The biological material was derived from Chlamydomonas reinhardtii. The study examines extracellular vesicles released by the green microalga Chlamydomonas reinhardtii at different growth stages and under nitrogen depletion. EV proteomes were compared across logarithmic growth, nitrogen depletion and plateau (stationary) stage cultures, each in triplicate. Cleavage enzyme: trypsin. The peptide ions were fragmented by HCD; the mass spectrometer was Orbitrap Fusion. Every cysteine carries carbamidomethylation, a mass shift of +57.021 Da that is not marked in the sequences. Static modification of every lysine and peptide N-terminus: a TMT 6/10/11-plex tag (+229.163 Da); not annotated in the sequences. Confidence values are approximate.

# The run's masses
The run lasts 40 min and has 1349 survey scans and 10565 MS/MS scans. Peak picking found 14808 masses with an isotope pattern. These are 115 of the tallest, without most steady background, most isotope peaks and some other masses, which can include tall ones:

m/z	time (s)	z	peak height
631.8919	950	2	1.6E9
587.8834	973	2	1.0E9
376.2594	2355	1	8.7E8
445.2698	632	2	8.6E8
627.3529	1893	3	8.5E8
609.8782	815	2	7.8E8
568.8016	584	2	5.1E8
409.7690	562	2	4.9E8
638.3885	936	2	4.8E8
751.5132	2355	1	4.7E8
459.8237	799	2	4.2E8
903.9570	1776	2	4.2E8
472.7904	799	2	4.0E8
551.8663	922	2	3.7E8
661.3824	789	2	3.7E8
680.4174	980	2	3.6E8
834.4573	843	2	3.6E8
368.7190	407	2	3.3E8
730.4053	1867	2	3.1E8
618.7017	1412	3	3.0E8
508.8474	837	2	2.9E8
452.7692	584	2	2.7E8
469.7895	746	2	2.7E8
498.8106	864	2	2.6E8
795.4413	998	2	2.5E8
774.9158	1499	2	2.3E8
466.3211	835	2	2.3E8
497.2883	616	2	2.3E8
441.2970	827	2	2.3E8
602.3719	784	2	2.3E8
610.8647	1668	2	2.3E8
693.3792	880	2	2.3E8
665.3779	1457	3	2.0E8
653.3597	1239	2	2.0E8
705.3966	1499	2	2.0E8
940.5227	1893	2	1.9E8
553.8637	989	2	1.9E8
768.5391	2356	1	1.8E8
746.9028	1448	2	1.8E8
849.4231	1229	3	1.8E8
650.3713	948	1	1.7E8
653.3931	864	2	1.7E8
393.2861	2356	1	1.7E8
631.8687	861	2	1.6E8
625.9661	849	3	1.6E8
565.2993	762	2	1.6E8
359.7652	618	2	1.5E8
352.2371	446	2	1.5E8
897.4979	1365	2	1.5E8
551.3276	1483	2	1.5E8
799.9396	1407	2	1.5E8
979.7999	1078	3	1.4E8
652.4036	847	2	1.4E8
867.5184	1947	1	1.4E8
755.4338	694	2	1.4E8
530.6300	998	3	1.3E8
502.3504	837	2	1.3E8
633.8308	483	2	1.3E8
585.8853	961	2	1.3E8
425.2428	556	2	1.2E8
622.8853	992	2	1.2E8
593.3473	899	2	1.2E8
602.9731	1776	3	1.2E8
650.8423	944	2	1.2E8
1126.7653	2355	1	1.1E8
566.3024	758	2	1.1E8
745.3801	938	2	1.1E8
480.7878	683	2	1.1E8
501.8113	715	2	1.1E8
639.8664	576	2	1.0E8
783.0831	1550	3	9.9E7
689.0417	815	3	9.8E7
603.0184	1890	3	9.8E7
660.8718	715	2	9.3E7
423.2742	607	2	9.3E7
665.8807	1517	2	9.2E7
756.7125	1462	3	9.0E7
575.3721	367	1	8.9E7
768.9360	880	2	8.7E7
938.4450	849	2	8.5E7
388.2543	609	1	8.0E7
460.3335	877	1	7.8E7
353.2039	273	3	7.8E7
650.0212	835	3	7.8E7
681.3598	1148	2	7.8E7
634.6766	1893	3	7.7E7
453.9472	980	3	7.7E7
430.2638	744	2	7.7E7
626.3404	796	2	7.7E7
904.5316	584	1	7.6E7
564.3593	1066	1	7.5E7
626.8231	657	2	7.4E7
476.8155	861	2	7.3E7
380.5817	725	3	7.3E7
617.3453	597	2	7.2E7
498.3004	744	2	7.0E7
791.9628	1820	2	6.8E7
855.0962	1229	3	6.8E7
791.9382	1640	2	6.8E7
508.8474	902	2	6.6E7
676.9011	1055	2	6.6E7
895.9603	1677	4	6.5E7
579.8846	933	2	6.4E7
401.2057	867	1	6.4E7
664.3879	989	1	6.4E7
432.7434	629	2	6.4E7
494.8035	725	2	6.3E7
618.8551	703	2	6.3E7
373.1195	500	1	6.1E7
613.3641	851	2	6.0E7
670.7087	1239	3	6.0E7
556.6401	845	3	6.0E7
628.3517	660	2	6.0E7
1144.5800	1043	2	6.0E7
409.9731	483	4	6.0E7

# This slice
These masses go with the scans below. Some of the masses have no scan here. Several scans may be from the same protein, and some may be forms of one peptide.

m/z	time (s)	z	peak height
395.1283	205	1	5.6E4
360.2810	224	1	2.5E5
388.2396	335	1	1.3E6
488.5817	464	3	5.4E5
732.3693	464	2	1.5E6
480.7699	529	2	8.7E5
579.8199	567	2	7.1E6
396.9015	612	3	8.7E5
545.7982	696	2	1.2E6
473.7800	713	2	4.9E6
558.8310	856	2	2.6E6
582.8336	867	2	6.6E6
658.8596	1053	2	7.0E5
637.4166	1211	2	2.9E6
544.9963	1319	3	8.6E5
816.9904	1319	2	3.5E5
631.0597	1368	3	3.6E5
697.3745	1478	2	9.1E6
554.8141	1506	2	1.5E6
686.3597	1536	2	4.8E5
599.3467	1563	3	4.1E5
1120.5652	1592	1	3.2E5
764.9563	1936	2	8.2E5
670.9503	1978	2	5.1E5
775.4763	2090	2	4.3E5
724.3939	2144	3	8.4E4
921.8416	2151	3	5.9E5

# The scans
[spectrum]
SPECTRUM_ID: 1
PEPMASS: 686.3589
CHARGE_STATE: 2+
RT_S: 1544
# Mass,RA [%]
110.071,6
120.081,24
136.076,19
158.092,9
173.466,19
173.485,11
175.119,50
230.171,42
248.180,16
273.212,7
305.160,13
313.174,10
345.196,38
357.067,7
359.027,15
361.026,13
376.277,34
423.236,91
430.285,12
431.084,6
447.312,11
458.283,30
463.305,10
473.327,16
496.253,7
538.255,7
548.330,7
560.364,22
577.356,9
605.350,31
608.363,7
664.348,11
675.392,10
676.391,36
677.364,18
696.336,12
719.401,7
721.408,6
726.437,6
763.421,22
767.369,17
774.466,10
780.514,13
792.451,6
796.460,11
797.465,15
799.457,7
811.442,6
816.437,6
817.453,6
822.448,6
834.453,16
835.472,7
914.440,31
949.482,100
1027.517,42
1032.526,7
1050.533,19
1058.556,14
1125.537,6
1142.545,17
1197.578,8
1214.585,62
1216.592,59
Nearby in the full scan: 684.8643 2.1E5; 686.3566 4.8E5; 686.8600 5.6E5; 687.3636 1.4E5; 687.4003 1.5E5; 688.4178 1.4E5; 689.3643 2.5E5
Leading candidate: DLFASADTFR (99%)
Protein: Dynein beta chain, flagellar outer arm (ODA4, Q39565)
Marked peaks: 175.119 y1, 423.236 y3, 538.255 y4, 696.336 y6, 767.369 y7, 914.440 y8, 1027.517 y9, 345.196 b1, 458.283 b2, 605.350 b3, 676.391 b4, 763.421 b5, 834.453 b6, 949.482 b7, 1050.533 b8, 158.092 y1-NH3, 305.160 y2-NH3, 816.437 b6-H2O, 1032.526 b8-H2O, 430.285 a2, 577.356 a3, 677.364 p-H2O(2+), 120.081 immonium F, 230.171 tag ion

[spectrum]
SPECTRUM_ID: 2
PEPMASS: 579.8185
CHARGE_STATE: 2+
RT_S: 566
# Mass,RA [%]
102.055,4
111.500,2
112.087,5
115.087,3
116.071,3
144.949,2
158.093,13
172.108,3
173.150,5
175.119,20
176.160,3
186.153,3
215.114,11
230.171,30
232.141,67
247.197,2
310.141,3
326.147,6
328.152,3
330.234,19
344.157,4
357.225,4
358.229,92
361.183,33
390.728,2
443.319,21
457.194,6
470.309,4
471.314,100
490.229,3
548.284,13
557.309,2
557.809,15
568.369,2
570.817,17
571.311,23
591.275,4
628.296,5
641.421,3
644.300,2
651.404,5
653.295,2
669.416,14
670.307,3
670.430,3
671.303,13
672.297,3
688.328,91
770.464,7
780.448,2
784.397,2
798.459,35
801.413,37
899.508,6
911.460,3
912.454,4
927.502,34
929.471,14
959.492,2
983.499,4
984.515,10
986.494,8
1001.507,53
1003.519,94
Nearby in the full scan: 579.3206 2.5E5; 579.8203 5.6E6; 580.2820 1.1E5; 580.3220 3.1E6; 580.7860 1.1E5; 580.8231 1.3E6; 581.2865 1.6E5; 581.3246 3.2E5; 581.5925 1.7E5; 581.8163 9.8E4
Leading candidate: QIPTEEGR (99%)
Protein: Intraflagellar transport protein 80 (CHLRE_03g204150v5, A5Z0S9)
Marked peaks: 175.119 y1, 232.141 y2, 361.183 y3, 490.229 y4, 591.275 y5, 688.328 y6, 801.413 y7, 358.229 b1, 471.314 b2, 568.369 b3, 669.416 b4, 798.459 b5, 927.502 b6, 984.515 b7, 158.093 y1-NH3, 215.114 y2-NH3, 344.157 y3-NH3, 671.303 y6-NH3, 651.404 b4-H2O, 780.448 b5-H2O, 330.234 a1, 443.319 a2, 641.421 a4, 770.464 a5, 899.508 a6, 570.817 p-H2O(2+), 571.311 p-NH3(2+), 310.141 internal-PTE-H2O, 328.152 internal-PTE, 457.194 internal-PTEE, 102.055 immonium E, 112.087 immonium R-NH3, 230.171 tag ion

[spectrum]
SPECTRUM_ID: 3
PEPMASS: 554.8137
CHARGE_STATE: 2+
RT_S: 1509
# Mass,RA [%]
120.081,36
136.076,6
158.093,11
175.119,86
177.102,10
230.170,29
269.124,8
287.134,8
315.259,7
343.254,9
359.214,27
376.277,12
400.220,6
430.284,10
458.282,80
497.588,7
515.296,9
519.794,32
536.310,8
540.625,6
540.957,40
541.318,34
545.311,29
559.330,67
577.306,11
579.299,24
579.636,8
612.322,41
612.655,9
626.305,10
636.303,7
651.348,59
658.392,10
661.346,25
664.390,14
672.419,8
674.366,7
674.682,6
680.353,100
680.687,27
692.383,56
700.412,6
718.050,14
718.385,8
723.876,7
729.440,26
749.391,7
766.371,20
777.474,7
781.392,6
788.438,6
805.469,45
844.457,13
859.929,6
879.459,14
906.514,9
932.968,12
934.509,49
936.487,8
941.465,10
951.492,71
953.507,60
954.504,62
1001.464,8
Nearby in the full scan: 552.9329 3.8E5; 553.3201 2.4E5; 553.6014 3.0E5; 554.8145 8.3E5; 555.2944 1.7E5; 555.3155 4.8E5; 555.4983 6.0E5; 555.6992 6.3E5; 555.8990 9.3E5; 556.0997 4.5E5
Leading candidate: LDSFLER (95%)
Protein: Dynein beta chain, flagellar outer arm (ODA4, Q39565)
Marked peaks: 175.119 y1, 651.348 y5, 766.371 y6, 343.254 b1, 458.282 b2, 545.311 b3, 692.383 b4, 805.469 b5, 934.509 b6, 158.093 y1-NH3, 287.134 y2-NH3, 400.220 y3-NH3, 674.366 b4-H2O, 315.259 a1, 430.284 a2, 664.390 a4, 777.474 a5, 906.514 a6, 120.081 immonium F, 230.170 tag ion

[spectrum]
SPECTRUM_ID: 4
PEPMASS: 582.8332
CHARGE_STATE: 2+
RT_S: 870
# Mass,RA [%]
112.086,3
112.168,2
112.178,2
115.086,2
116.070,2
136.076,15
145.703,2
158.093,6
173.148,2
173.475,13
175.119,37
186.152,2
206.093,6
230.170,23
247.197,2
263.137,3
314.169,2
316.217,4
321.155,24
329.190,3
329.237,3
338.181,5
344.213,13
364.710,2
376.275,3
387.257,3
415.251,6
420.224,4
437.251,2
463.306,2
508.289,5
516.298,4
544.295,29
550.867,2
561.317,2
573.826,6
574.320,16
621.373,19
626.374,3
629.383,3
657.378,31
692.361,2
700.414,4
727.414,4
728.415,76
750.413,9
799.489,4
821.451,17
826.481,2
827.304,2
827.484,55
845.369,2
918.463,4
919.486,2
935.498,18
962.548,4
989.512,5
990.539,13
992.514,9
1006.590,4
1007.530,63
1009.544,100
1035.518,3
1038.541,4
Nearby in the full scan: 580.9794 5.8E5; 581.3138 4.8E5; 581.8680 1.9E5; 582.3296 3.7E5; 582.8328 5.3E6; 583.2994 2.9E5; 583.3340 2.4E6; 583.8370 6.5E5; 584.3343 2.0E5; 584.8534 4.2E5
Leading candidate: NAELAVYR (99%)
Protein: Intraflagellar transport protein 80 (CHLRE_03g204150v5, A5Z0S9)
Marked peaks: 175.119 y1, 338.181 y2, 437.251 y3, 508.289 y4, 621.373 y5, 750.413 y6, 821.451 y7, 344.213 b1, 415.251 b2, 544.295 b3, 657.378 b4, 728.415 b5, 827.484 b6, 990.539 b7, 158.093 y1-NH3, 321.155 y2-NH3, 420.224 y3-NH3, 316.217 a1, 387.257 a2, 516.298 a3, 629.383 a4, 799.489 a6, 962.548 a7, 573.826 p-H2O(2+), 574.320 p-NH3(2+), 263.137 internal-VY, 314.169 internal-AEL, 112.086 immonium R-NH3, 136.076 immonium Y, 230.170 tag ion

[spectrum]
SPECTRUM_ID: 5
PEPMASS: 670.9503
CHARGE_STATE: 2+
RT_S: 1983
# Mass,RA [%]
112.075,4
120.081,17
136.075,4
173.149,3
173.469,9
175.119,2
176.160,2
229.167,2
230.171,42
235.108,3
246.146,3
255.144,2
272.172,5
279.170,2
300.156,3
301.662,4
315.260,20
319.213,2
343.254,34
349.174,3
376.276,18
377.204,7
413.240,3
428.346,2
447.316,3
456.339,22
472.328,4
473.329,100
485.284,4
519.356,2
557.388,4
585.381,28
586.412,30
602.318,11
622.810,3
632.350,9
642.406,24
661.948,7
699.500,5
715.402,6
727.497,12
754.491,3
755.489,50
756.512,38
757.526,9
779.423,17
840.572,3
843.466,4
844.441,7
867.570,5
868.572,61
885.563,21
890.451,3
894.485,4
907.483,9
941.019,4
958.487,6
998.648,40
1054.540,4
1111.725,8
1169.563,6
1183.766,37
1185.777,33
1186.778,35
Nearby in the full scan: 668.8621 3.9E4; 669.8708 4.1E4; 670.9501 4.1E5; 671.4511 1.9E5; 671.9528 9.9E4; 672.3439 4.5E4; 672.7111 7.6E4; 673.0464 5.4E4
Leading candidate: ILEGILPK (99%)
Protein: Dynein beta chain, flagellar outer arm (ODA4, Q39565)
Marked peaks: 376.276 y1, 473.329 y2, 586.412 y3, 699.500 y4, 756.512 y5, 885.563 y6, 998.648 y7, 343.254 b1, 456.339 b2, 585.381 b3, 642.406 b4, 755.489 b5, 868.572 b6, 315.260 a1, 428.346 a2, 557.388 a3, 727.497 a5, 840.572 a6, 661.948 p-H2O(2+), 300.156 internal-LEG, 413.240 internal-LEGI, 230.171 tag ion

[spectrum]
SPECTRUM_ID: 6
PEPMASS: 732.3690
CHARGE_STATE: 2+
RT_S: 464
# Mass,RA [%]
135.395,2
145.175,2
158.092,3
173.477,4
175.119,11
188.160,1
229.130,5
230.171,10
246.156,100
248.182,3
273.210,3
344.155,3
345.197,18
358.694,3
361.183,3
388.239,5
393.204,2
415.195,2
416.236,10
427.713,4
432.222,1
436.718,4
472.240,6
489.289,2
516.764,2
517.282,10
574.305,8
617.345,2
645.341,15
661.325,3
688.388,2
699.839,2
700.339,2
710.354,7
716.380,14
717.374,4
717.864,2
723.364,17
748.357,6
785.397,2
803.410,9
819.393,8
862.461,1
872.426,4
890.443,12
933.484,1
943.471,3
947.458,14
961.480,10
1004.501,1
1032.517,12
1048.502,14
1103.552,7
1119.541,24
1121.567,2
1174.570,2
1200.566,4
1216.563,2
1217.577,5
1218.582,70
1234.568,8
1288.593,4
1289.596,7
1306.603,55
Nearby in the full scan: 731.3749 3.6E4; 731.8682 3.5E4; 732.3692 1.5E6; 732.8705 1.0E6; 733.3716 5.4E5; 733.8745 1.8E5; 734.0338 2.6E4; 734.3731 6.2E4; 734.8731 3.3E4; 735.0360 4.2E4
Leading candidate: DATGAASSAAADAR (99%)
Protein: Uncharacterized protein (CHLRE_06g263250v5, A0A2K3DMT2)
Marked peaks: 175.119 y1, 246.156 y2, 361.183 y3, 432.222 y4, 661.325 y7, 748.357 y8, 819.393 y9, 947.458 y11, 1048.502 y12, 1119.541 y13, 345.197 b1, 416.236 b2, 517.282 b3, 574.305 b4, 645.341 b5, 716.380 b6, 803.410 b7, 890.443 b8, 961.480 b9, 1032.517 b10, 1103.552 b11, 1218.582 b12, 158.092 y1-NH3, 229.130 y2-NH3, 344.155 y3-NH3, 415.195 y4-NH3, 436.718 y10-H2O(2+), 785.397 b7-H2O, 872.426 b8-H2O, 943.471 b9-H2O, 1200.566 b12-H2O, 388.239 a2, 489.289 a3, 617.345 a5, 688.388 a6, 933.484 a9, 723.364 p-H2O(2+), 230.171 tag ion

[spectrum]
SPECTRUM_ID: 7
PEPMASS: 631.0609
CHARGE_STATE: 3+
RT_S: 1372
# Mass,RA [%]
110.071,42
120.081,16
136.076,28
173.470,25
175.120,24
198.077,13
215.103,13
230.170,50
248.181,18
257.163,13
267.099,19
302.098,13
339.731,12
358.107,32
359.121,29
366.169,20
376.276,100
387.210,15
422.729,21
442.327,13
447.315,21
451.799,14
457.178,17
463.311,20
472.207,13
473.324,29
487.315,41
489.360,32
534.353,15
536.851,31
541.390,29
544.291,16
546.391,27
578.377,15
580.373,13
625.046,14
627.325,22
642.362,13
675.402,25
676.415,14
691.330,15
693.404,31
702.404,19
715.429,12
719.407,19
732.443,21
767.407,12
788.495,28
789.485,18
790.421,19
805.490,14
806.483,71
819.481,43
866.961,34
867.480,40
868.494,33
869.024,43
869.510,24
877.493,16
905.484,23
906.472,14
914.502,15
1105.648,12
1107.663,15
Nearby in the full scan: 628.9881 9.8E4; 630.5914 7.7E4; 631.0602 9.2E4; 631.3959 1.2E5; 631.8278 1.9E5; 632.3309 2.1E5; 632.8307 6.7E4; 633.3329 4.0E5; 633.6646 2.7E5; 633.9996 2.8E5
Leading candidate: KAPFAVSGGELK (70%); another sequence or form (30%)
Protein: Dynein beta chain, flagellar outer arm (ODA4, Q39565), if the peptide is right
Marked peaks: 376.276 y1, 489.360 y2, 732.443 y5, 819.481 y6, 451.799 b4(2+), 487.315 b5(2+), 536.851 b6(2+), 580.373 b7(2+), 715.429 y5-NH3, 693.404 b10-NH3(2+), 625.046 p-H2O(3+), 120.081 immonium F, 230.170 tag ion

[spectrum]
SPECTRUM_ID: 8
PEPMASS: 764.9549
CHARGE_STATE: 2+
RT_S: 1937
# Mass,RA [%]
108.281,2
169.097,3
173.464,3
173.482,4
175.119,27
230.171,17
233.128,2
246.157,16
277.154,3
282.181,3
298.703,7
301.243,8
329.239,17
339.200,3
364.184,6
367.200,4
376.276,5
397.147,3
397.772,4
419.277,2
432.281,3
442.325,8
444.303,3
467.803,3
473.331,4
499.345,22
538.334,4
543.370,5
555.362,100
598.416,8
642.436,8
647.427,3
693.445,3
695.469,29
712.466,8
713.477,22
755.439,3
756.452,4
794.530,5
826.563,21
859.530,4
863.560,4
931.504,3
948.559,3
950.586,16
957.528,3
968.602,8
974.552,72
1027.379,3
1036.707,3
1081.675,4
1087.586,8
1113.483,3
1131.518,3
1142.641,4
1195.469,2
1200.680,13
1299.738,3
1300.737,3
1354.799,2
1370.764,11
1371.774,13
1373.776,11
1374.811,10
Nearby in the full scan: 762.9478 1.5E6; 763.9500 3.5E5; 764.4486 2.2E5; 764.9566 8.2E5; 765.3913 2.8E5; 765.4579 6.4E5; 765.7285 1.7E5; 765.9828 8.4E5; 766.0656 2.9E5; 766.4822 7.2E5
Leading candidate: VLGVNFDPALVR (99%)
Protein: Dynein beta chain, flagellar outer arm (ODA4, Q39565)
Marked peaks: 175.119 y1, 555.362 y5, 931.504 y8, 1087.586 y10, 1200.680 y11, 329.239 b1, 442.325 b2, 499.345 b3, 598.416 b4, 712.466 b5, 859.530 b6, 974.552 b7, 1142.641 b9, 1354.799 b11, 538.334 y5-NH3, 957.528 b7-NH3, 301.243 a1, 756.452 p-NH3(2+), 169.097 internal-PA, 282.181 internal-PAL, 230.171 tag ion

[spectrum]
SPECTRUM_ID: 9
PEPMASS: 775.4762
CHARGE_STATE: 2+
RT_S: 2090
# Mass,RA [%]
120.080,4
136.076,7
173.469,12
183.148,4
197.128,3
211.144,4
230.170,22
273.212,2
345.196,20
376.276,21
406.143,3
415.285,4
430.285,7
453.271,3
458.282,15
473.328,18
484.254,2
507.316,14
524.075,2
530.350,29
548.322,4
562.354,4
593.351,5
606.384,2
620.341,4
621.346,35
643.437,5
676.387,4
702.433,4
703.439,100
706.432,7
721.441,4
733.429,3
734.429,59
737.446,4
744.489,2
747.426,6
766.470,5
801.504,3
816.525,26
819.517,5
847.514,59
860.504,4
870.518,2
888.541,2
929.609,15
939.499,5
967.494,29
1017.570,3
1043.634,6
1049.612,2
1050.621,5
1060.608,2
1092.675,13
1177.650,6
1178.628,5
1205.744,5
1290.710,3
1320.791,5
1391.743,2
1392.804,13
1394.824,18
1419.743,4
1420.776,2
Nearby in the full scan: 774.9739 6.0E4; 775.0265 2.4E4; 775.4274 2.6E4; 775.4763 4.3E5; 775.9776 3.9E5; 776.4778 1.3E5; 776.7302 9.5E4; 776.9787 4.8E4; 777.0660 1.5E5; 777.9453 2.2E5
Leading candidate: DLYLLPVMK (99%)
Protein: Intraflagellar transport protein 80 (CHLRE_03g204150v5, A5Z0S9)
Marked peaks: 376.276 y1, 507.316 y2, 606.384 y3, 703.439 y4, 816.525 y5, 929.609 y6, 1092.675 y7, 1205.744 y8, 345.196 b1, 458.282 b2, 621.346 b3, 734.429 b4, 847.514 b5, 1043.634 b7, 430.285 a2, 593.351 a3, 706.432 a4, 819.517 a5, 766.470 p-H2O(2+), 183.148 internal-LP-CO, 197.128 internal-PV, 211.144 internal-LP, 136.076 immonium Y, 230.170 tag ion

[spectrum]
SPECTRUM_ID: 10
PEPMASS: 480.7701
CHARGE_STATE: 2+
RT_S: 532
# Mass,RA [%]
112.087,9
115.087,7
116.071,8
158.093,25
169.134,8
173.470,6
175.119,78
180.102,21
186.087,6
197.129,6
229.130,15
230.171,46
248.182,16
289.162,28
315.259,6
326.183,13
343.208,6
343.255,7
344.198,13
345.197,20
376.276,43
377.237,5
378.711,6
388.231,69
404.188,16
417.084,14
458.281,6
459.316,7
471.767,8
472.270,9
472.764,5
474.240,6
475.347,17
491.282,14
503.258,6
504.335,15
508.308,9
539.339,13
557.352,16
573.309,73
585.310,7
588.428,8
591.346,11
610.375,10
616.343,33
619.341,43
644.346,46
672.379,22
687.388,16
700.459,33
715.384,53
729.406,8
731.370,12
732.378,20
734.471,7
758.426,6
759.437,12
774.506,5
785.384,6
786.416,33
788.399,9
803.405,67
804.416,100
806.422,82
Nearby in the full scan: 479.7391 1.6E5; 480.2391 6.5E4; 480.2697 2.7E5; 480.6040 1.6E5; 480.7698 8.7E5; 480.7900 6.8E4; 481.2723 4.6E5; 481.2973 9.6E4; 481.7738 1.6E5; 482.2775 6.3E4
Leading candidate: DLDAAAR (85%); another sequence or form (15%)
Protein: Uncharacterized protein (CHLRE_13g587800v5, A0A2K3D0V6)
Marked peaks: 175.119 y1, 388.231 y4, 503.258 y5, 616.343 y6, 345.197 b1, 458.281 b2, 573.309 b3, 644.346 b4, 715.384 b5, 786.416 b6, 158.093 y1-NH3, 229.130 y2-NH3, 687.388 a5, 758.426 a6, 471.767 p-H2O(2+), 112.087 immonium R-NH3, 230.171 tag ion, 472.270 p-H2O(2+) isotope

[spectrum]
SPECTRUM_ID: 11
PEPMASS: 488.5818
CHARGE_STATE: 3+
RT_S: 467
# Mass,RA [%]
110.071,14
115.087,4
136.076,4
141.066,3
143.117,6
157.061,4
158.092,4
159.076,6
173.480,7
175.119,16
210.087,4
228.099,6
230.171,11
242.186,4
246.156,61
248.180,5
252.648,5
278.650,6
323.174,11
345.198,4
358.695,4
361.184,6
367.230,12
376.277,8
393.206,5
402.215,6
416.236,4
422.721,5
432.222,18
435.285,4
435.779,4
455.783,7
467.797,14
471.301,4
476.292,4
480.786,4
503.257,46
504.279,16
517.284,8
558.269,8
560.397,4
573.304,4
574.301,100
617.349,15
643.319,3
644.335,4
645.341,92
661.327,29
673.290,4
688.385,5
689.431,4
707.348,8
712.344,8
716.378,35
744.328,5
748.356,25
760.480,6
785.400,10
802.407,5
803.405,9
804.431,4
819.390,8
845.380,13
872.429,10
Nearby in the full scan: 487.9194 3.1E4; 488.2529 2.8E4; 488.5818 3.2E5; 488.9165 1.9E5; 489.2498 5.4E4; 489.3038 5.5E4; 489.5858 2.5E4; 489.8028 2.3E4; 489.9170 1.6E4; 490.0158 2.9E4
Same neutral mass as scan 6, in a different charge state and at about the same time. Recurring here: scan 6's b7, y1, y2, y3, y4, y7, y8 and y9.
Leading candidate: DATGAASSAAADAR (99%)
Protein: Uncharacterized protein (CHLRE_06g263250v5, A0A2K3DMT2)
Marked peaks: 175.119 y1, 246.156 y2, 361.184 y3, 432.222 y4, 503.257 y5, 661.327 y7, 748.356 y8, 819.390 y9, 345.198 b1, 416.236 b2, 517.284 b3, 574.301 b4, 645.341 b5, 716.378 b6, 803.405 b7, 158.092 y1-NH3, 278.650 y6-H2O(2+), 643.319 y7-H2O, 785.400 b7-H2O, 872.429 b8-H2O, 617.349 a5, 688.385 a6, 141.066 internal-TG-H2O, 159.076 internal-TG, 230.171 tag ion

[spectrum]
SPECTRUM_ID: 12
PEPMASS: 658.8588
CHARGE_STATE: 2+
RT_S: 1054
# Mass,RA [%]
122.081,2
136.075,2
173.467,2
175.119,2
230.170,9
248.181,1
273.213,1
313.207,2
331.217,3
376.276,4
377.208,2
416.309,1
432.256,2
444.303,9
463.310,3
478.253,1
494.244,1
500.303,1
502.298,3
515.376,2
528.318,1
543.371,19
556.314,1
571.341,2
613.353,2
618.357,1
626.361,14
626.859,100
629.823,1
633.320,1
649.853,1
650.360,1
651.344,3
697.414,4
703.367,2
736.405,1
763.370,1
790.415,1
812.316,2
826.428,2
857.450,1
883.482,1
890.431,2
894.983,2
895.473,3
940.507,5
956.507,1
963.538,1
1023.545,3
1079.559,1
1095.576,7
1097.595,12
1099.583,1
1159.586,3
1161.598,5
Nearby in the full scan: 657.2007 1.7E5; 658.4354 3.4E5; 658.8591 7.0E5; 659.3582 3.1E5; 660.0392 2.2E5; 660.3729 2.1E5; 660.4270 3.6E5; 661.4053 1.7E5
Leading candidate: M(ox)GWAYSK (90%)
Protein: Intraflagellar transport protein 80 (CHLRE_03g204150v5, A5Z0S9)
Marked peaks: 376.276 y1, 463.310 y2, 626.361 y3, 697.414 y4, 883.482 y5, 940.507 y6, 377.208 b1, 790.415 b5-CH4SO, 626.859 p-CH4SO(2+), 649.853 p-H2O(2+), 136.075 immonium Y, 230.170 tag ion, 650.360 p-H2O(2+) isotope

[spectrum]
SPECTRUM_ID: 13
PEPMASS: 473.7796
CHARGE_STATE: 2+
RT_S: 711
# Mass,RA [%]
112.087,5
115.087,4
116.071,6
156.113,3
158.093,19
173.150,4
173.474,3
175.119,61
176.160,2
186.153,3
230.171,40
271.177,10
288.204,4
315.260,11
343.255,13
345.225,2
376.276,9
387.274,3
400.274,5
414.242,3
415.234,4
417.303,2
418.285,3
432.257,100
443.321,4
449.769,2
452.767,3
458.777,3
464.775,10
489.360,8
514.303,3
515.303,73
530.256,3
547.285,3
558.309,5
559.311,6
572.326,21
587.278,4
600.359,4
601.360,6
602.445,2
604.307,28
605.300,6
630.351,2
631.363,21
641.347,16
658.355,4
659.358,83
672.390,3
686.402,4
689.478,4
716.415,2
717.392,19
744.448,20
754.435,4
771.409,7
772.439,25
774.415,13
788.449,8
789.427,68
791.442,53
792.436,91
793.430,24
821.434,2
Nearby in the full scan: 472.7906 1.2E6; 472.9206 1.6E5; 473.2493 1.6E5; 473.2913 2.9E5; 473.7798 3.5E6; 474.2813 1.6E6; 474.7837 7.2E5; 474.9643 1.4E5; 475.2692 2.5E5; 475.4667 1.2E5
Leading candidate: LGDGSLR (99%)
Protein: Vacuolar proton pump subunit B (CHLRE_02g076350v5, A8IA45)
Marked peaks: 175.119 y1, 288.204 y2, 432.257 y4, 547.285 y5, 604.307 y6, 343.255 b1, 400.274 b2, 515.303 b3, 572.326 b4, 659.358 b5, 772.439 b6, 158.093 y1-NH3, 271.177 y2-NH3, 415.234 y4-NH3, 530.256 y5-NH3, 587.278 y6-NH3, 641.347 b5-H2O, 754.435 b6-H2O, 315.260 a1, 631.363 a5, 744.448 a6, 464.775 p-H2O(2+), 112.087 immonium R-NH3, 230.171 tag ion

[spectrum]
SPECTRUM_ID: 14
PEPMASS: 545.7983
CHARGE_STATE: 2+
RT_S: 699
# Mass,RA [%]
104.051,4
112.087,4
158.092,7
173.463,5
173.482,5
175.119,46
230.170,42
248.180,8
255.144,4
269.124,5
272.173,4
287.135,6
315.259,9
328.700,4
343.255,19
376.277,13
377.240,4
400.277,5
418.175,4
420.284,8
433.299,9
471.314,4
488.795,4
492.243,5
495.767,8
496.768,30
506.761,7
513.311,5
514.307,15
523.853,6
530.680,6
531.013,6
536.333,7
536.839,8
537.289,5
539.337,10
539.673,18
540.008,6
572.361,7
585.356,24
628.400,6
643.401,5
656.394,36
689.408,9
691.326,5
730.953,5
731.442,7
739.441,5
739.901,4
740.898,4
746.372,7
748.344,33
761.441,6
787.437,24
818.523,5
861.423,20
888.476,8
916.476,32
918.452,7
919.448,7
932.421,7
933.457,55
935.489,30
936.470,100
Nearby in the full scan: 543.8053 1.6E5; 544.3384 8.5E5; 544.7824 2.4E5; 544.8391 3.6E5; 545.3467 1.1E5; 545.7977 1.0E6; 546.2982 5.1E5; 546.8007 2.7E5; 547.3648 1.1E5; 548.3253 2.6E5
Leading candidate: LGANAMER (99%)
Protein: Large ribosomal subunit protein uL4c (CHLRE_11g479500v5, Q84U22)
Marked peaks: 175.119 y1, 691.326 y6, 748.344 y7, 343.255 b1, 400.277 b2, 471.314 b3, 585.356 b4, 656.394 b5, 787.437 b6, 916.476 b7, 158.092 y1-NH3, 287.135 y2-NH3, 418.175 y3-NH3, 315.259 a1, 628.400 a5, 537.289 p-NH3(2+), 104.051 immonium M, 112.087 immonium R-NH3, 230.170 tag ion

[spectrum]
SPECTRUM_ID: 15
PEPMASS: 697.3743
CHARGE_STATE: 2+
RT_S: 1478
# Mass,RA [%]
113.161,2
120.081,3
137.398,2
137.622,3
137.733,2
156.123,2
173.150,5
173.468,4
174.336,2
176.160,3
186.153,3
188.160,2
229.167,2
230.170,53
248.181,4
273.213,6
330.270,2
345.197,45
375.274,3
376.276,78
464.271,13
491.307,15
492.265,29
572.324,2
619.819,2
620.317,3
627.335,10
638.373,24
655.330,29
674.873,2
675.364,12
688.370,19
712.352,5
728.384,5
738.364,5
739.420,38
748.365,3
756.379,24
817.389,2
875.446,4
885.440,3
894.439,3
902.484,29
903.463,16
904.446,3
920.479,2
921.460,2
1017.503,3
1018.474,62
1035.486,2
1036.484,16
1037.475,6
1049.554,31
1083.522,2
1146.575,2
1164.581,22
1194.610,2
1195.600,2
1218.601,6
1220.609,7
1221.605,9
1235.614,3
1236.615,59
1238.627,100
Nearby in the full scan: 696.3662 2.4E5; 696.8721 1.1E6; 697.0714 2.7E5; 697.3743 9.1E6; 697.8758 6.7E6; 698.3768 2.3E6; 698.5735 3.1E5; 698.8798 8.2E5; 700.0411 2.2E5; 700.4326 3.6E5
Leading candidate: DFYTFDK (95%)
Protein: Calcium-dependent protein kinase (CHLRE_19g750597v5, A0A2K3CND8)
Marked peaks: 376.276 y1, 491.307 y2, 638.373 y3, 739.420 y4, 902.484 y5, 1049.554 y6, 345.197 b1, 492.265 b2, 655.330 b3, 756.379 b4, 1018.474 b6, 738.364 b4-H2O, 885.440 b5-H2O, 464.271 a2, 627.335 a3, 728.384 a4, 688.370 p-H2O(2+), 120.081 immonium F, 230.170 tag ion

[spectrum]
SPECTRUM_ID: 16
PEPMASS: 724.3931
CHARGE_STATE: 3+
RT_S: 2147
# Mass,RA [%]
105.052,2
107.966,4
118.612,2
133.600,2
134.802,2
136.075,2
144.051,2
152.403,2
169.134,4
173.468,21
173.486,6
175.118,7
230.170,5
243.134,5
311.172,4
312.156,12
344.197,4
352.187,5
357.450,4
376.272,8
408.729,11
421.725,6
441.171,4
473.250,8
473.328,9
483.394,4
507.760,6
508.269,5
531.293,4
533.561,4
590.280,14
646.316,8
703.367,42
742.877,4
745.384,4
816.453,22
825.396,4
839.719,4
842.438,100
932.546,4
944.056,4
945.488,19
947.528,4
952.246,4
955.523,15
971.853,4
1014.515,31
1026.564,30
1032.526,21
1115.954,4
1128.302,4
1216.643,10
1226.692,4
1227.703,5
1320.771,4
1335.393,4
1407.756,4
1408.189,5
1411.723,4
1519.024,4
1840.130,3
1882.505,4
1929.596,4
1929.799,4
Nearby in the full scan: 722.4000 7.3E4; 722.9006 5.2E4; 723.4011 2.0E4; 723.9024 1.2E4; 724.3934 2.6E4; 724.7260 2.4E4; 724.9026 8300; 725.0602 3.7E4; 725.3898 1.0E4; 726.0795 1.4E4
Leading candidate: ACEILESIAIPVNLEDR (99%)
Protein: T-complex protein 1 subunit delta (CHLRE_05g234639v5, A0A2K3DSK9)
Marked peaks: 175.118 y1, 646.316 y5, 745.384 y6, 842.438 y7, 421.725 y7(2+), 955.523 y8, 1026.564 y9, 1226.692 y11, 590.280 b3, 703.367 b4, 816.453 b5, 945.488 b6, 1032.526 b7, 1216.643 b9, 825.396 y7-NH3, 1014.515 b7-H2O, 243.134 internal-EI, 311.172 internal-PVN, 230.170 tag ion, 1227.703 y11 isotope

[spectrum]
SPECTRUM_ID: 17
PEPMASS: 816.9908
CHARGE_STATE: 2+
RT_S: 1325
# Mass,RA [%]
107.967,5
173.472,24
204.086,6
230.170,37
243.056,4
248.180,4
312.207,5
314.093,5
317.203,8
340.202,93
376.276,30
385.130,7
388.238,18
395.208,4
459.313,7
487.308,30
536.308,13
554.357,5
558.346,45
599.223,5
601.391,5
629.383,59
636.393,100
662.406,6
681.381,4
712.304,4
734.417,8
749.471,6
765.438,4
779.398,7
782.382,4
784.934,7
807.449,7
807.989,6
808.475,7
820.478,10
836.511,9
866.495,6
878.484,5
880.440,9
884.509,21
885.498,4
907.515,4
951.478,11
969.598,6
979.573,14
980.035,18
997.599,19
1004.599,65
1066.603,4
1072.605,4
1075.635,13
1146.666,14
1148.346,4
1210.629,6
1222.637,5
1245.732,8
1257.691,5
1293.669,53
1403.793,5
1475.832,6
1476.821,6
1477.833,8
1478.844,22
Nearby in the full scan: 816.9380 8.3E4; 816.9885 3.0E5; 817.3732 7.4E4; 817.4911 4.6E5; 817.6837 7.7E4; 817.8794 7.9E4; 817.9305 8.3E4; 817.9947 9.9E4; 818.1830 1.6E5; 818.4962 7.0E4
Leading candidate: SAVAAPASIPYK (99%)
Protein: Large ribosomal subunit protein uL4c (CHLRE_11g479500v5, Q84U22)
Marked peaks: 376.276 y1, 636.393 y3, 749.471 y4, 836.511 y5, 1004.599 y7, 1075.635 y8, 1146.666 y9, 1245.732 y10, 317.203 b1, 388.238 b2, 487.308 b3, 558.346 b4, 629.383 b5, 884.509 b8, 997.599 b9, 1257.691 b11, 866.495 b8-H2O, 979.573 b9-H2O, 459.313 a3, 601.391 a5, 969.598 a9, 807.989 p-H2O(2+), 808.475 p-NH3(2+), 230.170 tag ion

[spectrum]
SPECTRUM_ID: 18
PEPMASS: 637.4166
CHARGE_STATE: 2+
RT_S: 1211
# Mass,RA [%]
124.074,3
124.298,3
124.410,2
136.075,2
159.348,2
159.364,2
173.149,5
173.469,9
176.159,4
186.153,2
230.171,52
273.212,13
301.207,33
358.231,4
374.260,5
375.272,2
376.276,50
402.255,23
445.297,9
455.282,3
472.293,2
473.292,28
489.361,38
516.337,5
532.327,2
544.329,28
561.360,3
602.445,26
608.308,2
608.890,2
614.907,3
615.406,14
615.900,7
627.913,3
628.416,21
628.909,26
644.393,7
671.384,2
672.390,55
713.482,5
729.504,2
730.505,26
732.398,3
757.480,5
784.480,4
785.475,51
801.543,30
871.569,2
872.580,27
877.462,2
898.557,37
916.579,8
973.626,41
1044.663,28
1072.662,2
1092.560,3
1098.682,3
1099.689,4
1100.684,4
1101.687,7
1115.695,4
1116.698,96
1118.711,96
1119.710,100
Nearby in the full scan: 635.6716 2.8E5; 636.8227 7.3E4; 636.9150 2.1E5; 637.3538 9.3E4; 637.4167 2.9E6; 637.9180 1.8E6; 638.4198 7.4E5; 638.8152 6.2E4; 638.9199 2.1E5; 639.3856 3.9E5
Leading candidate: ATAAQILK (98%)
Protein: Calcium-dependent protein kinase (CrCDPK1, A8IHF4)
Marked peaks: 376.276 y1, 489.361 y2, 602.445 y3, 730.505 y4, 801.543 y5, 872.580 y6, 973.626 y7, 301.207 b1, 402.255 b2, 473.292 b3, 544.329 b4, 672.390 b5, 785.475 b6, 898.557 b7, 713.482 y4-NH3, 455.282 b3-H2O, 273.212 a1, 374.260 a2, 445.297 a3, 516.337 a4, 644.393 a5, 757.480 a6, 628.416 p-H2O(2+), 628.909 p-NH3(2+), 230.171 tag ion

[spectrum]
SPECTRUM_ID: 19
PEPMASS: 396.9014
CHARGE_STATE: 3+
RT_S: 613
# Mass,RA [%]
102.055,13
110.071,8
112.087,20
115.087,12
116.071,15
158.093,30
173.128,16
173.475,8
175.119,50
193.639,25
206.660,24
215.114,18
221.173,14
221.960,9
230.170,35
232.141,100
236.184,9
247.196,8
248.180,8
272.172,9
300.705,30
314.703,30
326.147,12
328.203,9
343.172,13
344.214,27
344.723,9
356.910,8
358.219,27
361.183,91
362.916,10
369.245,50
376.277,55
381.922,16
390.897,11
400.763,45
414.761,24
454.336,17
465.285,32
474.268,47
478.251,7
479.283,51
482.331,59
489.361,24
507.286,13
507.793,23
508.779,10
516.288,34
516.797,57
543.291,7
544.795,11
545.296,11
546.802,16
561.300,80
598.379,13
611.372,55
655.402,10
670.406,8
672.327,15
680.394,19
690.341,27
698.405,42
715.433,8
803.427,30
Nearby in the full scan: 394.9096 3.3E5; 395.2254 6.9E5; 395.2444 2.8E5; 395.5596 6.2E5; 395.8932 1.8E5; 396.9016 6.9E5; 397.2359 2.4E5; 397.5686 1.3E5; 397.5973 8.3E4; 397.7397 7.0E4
Leading candidate: RLESLEGR (99%)
Protein: Dynein beta chain, flagellar outer arm (ODA4, Q39565)
Marked peaks: 175.119 y1, 232.141 y2, 361.183 y3, 474.268 y4, 561.300 y5, 690.341 y6, 803.427 y7, 193.639 b1(2+), 314.703 b3(2+), 715.433 b4, 358.219 b4(2+), 414.761 b5(2+), 479.283 b6(2+), 507.793 b7(2+), 158.093 y1-NH3, 215.114 y2-NH3, 343.172 y3-H2O, 543.291 y5-H2O, 672.327 y6-H2O, 482.331 b2-NH3, 611.372 b3-NH3, 698.405 b4-NH3, 390.897 p-H2O(3+), 102.055 immonium E, 112.087 immonium R-NH3, 230.170 tag ion

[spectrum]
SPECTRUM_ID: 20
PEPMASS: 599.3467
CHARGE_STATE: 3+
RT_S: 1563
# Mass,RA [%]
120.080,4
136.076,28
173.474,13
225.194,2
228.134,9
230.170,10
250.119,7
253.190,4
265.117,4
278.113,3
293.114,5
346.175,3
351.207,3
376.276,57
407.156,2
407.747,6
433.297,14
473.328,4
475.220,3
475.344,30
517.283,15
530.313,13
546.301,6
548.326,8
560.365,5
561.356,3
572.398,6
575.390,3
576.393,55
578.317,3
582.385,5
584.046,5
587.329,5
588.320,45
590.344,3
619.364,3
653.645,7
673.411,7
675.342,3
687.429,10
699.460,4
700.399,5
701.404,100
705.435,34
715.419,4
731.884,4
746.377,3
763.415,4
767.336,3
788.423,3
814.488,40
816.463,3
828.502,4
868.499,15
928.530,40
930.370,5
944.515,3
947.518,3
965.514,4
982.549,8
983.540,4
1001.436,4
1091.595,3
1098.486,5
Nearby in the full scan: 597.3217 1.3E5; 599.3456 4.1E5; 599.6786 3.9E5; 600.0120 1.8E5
Leading candidate: ATDALLNYETVK (99%)
Protein: ATP-binding cassette half-transporter cadmium sensitive 1 (Cds1, Q6VTH1)
Marked peaks: 376.276 y1, 475.344 y2, 576.393 y3, 705.435 y4, 868.499 y5, 982.549 y6, 517.283 b3, 588.320 b4, 701.404 b5, 814.488 b6, 928.530 b7, 1091.595 b8, 687.429 y4-H2O, 965.514 y6-NH3, 673.411 a5, 228.134 internal-LN, 250.119 internal-NY-CO, 265.117 internal-YE-CO, 278.113 internal-NY, 293.114 internal-YE, 407.156 internal-NYE, 136.076 immonium Y, 230.170 tag ion

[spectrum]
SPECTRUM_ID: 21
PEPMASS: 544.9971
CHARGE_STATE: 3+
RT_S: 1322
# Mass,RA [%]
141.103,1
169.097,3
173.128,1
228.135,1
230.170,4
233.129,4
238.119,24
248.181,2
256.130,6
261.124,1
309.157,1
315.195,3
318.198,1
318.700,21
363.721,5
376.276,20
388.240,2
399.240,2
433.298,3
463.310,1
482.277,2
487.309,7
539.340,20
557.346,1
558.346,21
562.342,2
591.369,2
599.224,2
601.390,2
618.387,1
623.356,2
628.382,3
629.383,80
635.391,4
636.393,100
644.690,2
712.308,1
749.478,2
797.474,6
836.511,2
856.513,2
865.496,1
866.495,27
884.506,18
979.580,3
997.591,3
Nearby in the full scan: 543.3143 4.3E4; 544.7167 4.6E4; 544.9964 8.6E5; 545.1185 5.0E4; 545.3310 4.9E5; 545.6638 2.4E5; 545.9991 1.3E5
Same neutral mass as scan 17, at another charge and at about the same time. Recurring here: that scan's b4, b5, b8, b9, y1, y3, y4 and y5.
Leading candidate: SAVAAPASIPYK (99%)
Protein: Large ribosomal subunit protein uL4c (CHLRE_11g479500v5, Q84U22)
Marked peaks: 376.276 y1, 539.340 y2, 636.393 y3, 318.700 y3(2+), 749.478 y4, 836.511 y5, 388.240 b2, 487.309 b3, 558.346 b4, 629.383 b5, 797.474 b7, 884.506 b8, 997.591 b9, 618.387 y3-H2O, 866.495 b8-H2O, 979.580 b9-H2O, 601.390 a5, 856.513 a8, 141.103 internal-AP-CO, 169.097 internal-AP, 233.129 internal-PY-CO, 238.119 internal-PAS-H2O, 256.130 internal-PAS, 261.124 internal-PY, 230.170 tag ion

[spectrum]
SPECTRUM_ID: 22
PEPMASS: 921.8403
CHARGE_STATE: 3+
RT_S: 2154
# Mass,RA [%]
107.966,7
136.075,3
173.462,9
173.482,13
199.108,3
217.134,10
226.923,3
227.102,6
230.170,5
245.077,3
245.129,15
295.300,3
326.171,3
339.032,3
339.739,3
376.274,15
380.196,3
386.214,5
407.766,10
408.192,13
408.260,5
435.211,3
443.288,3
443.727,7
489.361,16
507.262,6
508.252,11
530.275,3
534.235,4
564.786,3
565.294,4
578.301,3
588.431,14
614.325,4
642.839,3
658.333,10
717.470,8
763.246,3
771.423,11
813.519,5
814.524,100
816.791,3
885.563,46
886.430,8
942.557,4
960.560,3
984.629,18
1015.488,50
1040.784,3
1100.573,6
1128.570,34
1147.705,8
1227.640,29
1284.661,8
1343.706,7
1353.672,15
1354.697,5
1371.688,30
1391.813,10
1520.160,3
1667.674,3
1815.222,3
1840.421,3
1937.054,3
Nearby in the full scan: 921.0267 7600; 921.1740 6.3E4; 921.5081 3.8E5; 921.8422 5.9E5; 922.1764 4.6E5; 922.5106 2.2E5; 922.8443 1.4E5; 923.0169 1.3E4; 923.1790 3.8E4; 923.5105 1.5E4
Leading candidate: EGNQLDEIVGSPFYVAPEVLK picked at isotope +1 (99%)
Protein: Calcium-dependent protein kinase (CHLRE_19g750597v5, A0A2K3CND8)
Marked peaks: 376.274 y1, 489.361 y2, 588.431 y3, 717.470 y4, 814.524 y5, 407.766 y5(2+), 885.563 y6, 443.288 y6(2+), 984.629 y7, 1147.705 y8, 1391.813 y10, 530.275 b3, 658.333 b4, 771.423 b5, 1015.488 b7, 1128.570 b8, 1227.640 b9, 1284.661 b10, 1371.688 b11, 1353.672 b11-H2O, 1100.573 a8, 1343.706 a11, 199.108 internal-PE-CO, 217.134 internal-PF-CO, 227.102 internal-PE, 245.077 internal-DE, 245.129 internal-PF, 326.171 internal-PEV, 408.192 internal-PFY, 507.262 internal-PFYV, 578.301 internal-PFYVA, 136.075 immonium Y, 230.170 tag ion

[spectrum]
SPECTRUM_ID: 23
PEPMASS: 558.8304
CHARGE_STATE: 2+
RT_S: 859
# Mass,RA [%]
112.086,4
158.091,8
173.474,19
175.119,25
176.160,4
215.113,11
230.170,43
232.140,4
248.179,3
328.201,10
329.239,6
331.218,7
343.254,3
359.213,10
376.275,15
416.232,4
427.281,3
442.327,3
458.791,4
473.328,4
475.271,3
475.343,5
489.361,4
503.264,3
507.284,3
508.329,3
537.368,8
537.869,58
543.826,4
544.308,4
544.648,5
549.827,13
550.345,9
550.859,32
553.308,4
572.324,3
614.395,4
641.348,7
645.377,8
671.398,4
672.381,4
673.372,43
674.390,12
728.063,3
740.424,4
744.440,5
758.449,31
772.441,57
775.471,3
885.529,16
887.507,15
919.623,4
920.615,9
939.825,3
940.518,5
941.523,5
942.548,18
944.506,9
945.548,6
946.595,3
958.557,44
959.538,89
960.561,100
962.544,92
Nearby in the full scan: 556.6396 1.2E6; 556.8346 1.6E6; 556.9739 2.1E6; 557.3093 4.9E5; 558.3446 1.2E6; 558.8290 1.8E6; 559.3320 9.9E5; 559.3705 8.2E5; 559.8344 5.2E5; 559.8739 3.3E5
Leading candidate: EGSGLVIGR (75%); another sequence or form (25%)
Protein: Uncharacterized protein (CHLRE_03g206750v5, A0A2K3DYY4), if the peptide is right
Marked peaks: 175.119 y1, 232.140 y2, 614.395 y6, 758.449 y8, 359.213 b1, 416.232 b2, 503.264 b3, 673.372 b5, 772.441 b6, 885.529 b7, 942.548 b8, 158.091 y1-NH3, 215.113 y2-NH3, 328.201 y3-NH3, 331.218 a1, 475.271 a3, 645.377 a5, 549.827 p-H2O(2+), 112.086 immonium R-NH3, 230.170 tag ion

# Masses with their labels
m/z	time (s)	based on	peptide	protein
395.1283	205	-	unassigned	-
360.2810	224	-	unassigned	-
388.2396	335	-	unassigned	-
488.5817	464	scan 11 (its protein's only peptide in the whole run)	DATGAASSAAADAR	Uncharacterized protein (A0A2K3DMT2) (rests on one peptide)
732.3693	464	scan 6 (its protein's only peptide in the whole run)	DATGAASSAAADAR	Uncharacterized protein (A0A2K3DMT2) (rests on one peptide)
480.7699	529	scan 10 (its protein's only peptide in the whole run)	DLDAAAR	Uncharacterized protein (A0A2K3D0V6) (rests on one peptide)
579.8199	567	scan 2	QIPTEEGR	Intraflagellar transport protein 80 (A5Z0S9)
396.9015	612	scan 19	RLESLEGR	ODA4
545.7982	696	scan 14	LGANAMER	Large ribosomal subunit protein uL4c (Q84U22)
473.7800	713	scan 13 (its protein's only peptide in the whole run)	LGDGSLR	Vacuolar proton pump subunit B (A8IA45) (rests on one peptide)
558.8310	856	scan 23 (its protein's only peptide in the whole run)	EGSGLVIGR (uncertain)	Uncharacterized protein (A0A2K3DYY4), if the peptide is right (rests on one peptide)
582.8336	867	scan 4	NAELAVYR	Intraflagellar transport protein 80 (A5Z0S9)
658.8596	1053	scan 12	M(ox)GWAYSK	Intraflagellar transport protein 80 (A5Z0S9)
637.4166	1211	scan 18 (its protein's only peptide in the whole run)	ATAAQILK	CrCDPK1 (rests on one peptide)
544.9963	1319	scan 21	SAVAAPASIPYK	Large ribosomal subunit protein uL4c (Q84U22)
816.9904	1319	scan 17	SAVAAPASIPYK	Large ribosomal subunit protein uL4c (Q84U22)
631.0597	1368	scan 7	KAPFAVSGGELK (uncertain)	ODA4, if the peptide is right
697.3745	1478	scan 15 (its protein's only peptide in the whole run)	DFYTFDK	Calcium-dependent protein kinase (A0A2K3CND8) (rests on one peptide)
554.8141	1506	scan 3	LDSFLER	ODA4
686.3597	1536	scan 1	DLFASADTFR	ODA4
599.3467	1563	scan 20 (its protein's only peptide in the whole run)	ATDALLNYETVK	Cds1 (rests on one peptide)
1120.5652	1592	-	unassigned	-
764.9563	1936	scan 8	VLGVNFDPALVR	ODA4
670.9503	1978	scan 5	ILEGILPK	ODA4
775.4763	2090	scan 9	DLYLLPVMK	Intraflagellar transport protein 80 (A5Z0S9)
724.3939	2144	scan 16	ACEILESIAIPVNLEDR	T-complex protein 1 subunit delta (A0A2K3DSK9)
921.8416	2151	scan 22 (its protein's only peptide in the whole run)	EGNQLDEIVGSPFYVAPEVLK picked at isotope +1	Calcium-dependent protein kinase (A0A2K3CND8) (rests on one peptide)

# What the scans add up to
- Scans 1, 3, 5, 8 and 19: 5 peptides of Dynein beta chain, flagellar outer arm (ODA4, Q39565). These scans cover residues 421-427, 671-682, 732-741, 2402-2409 and 3422-3429 of its 4568 residues. Scan 7 may belong here too.
- Scans 2, 4, 9 and 12: 4 peptides of Intraflagellar transport protein 80 (CHLRE_03g204150v5, A5Z0S9). These scans cover residues 256-262, 486-494 and 649-664 of its 765 residues.
- Scans 14, 17 and 21: 2 peptides of Large ribosomal subunit protein uL4c (CHLRE_11g479500v5, Q84U22). These scans cover residues 23-34 and 172-179 of its 243 residues.
- Scans 15 and 22: 2 peptides of Calcium-dependent protein kinase (CHLRE_19g750597v5, A0A2K3CND8). These scans cover residues 32-38 and 188-208 of its 541 residues.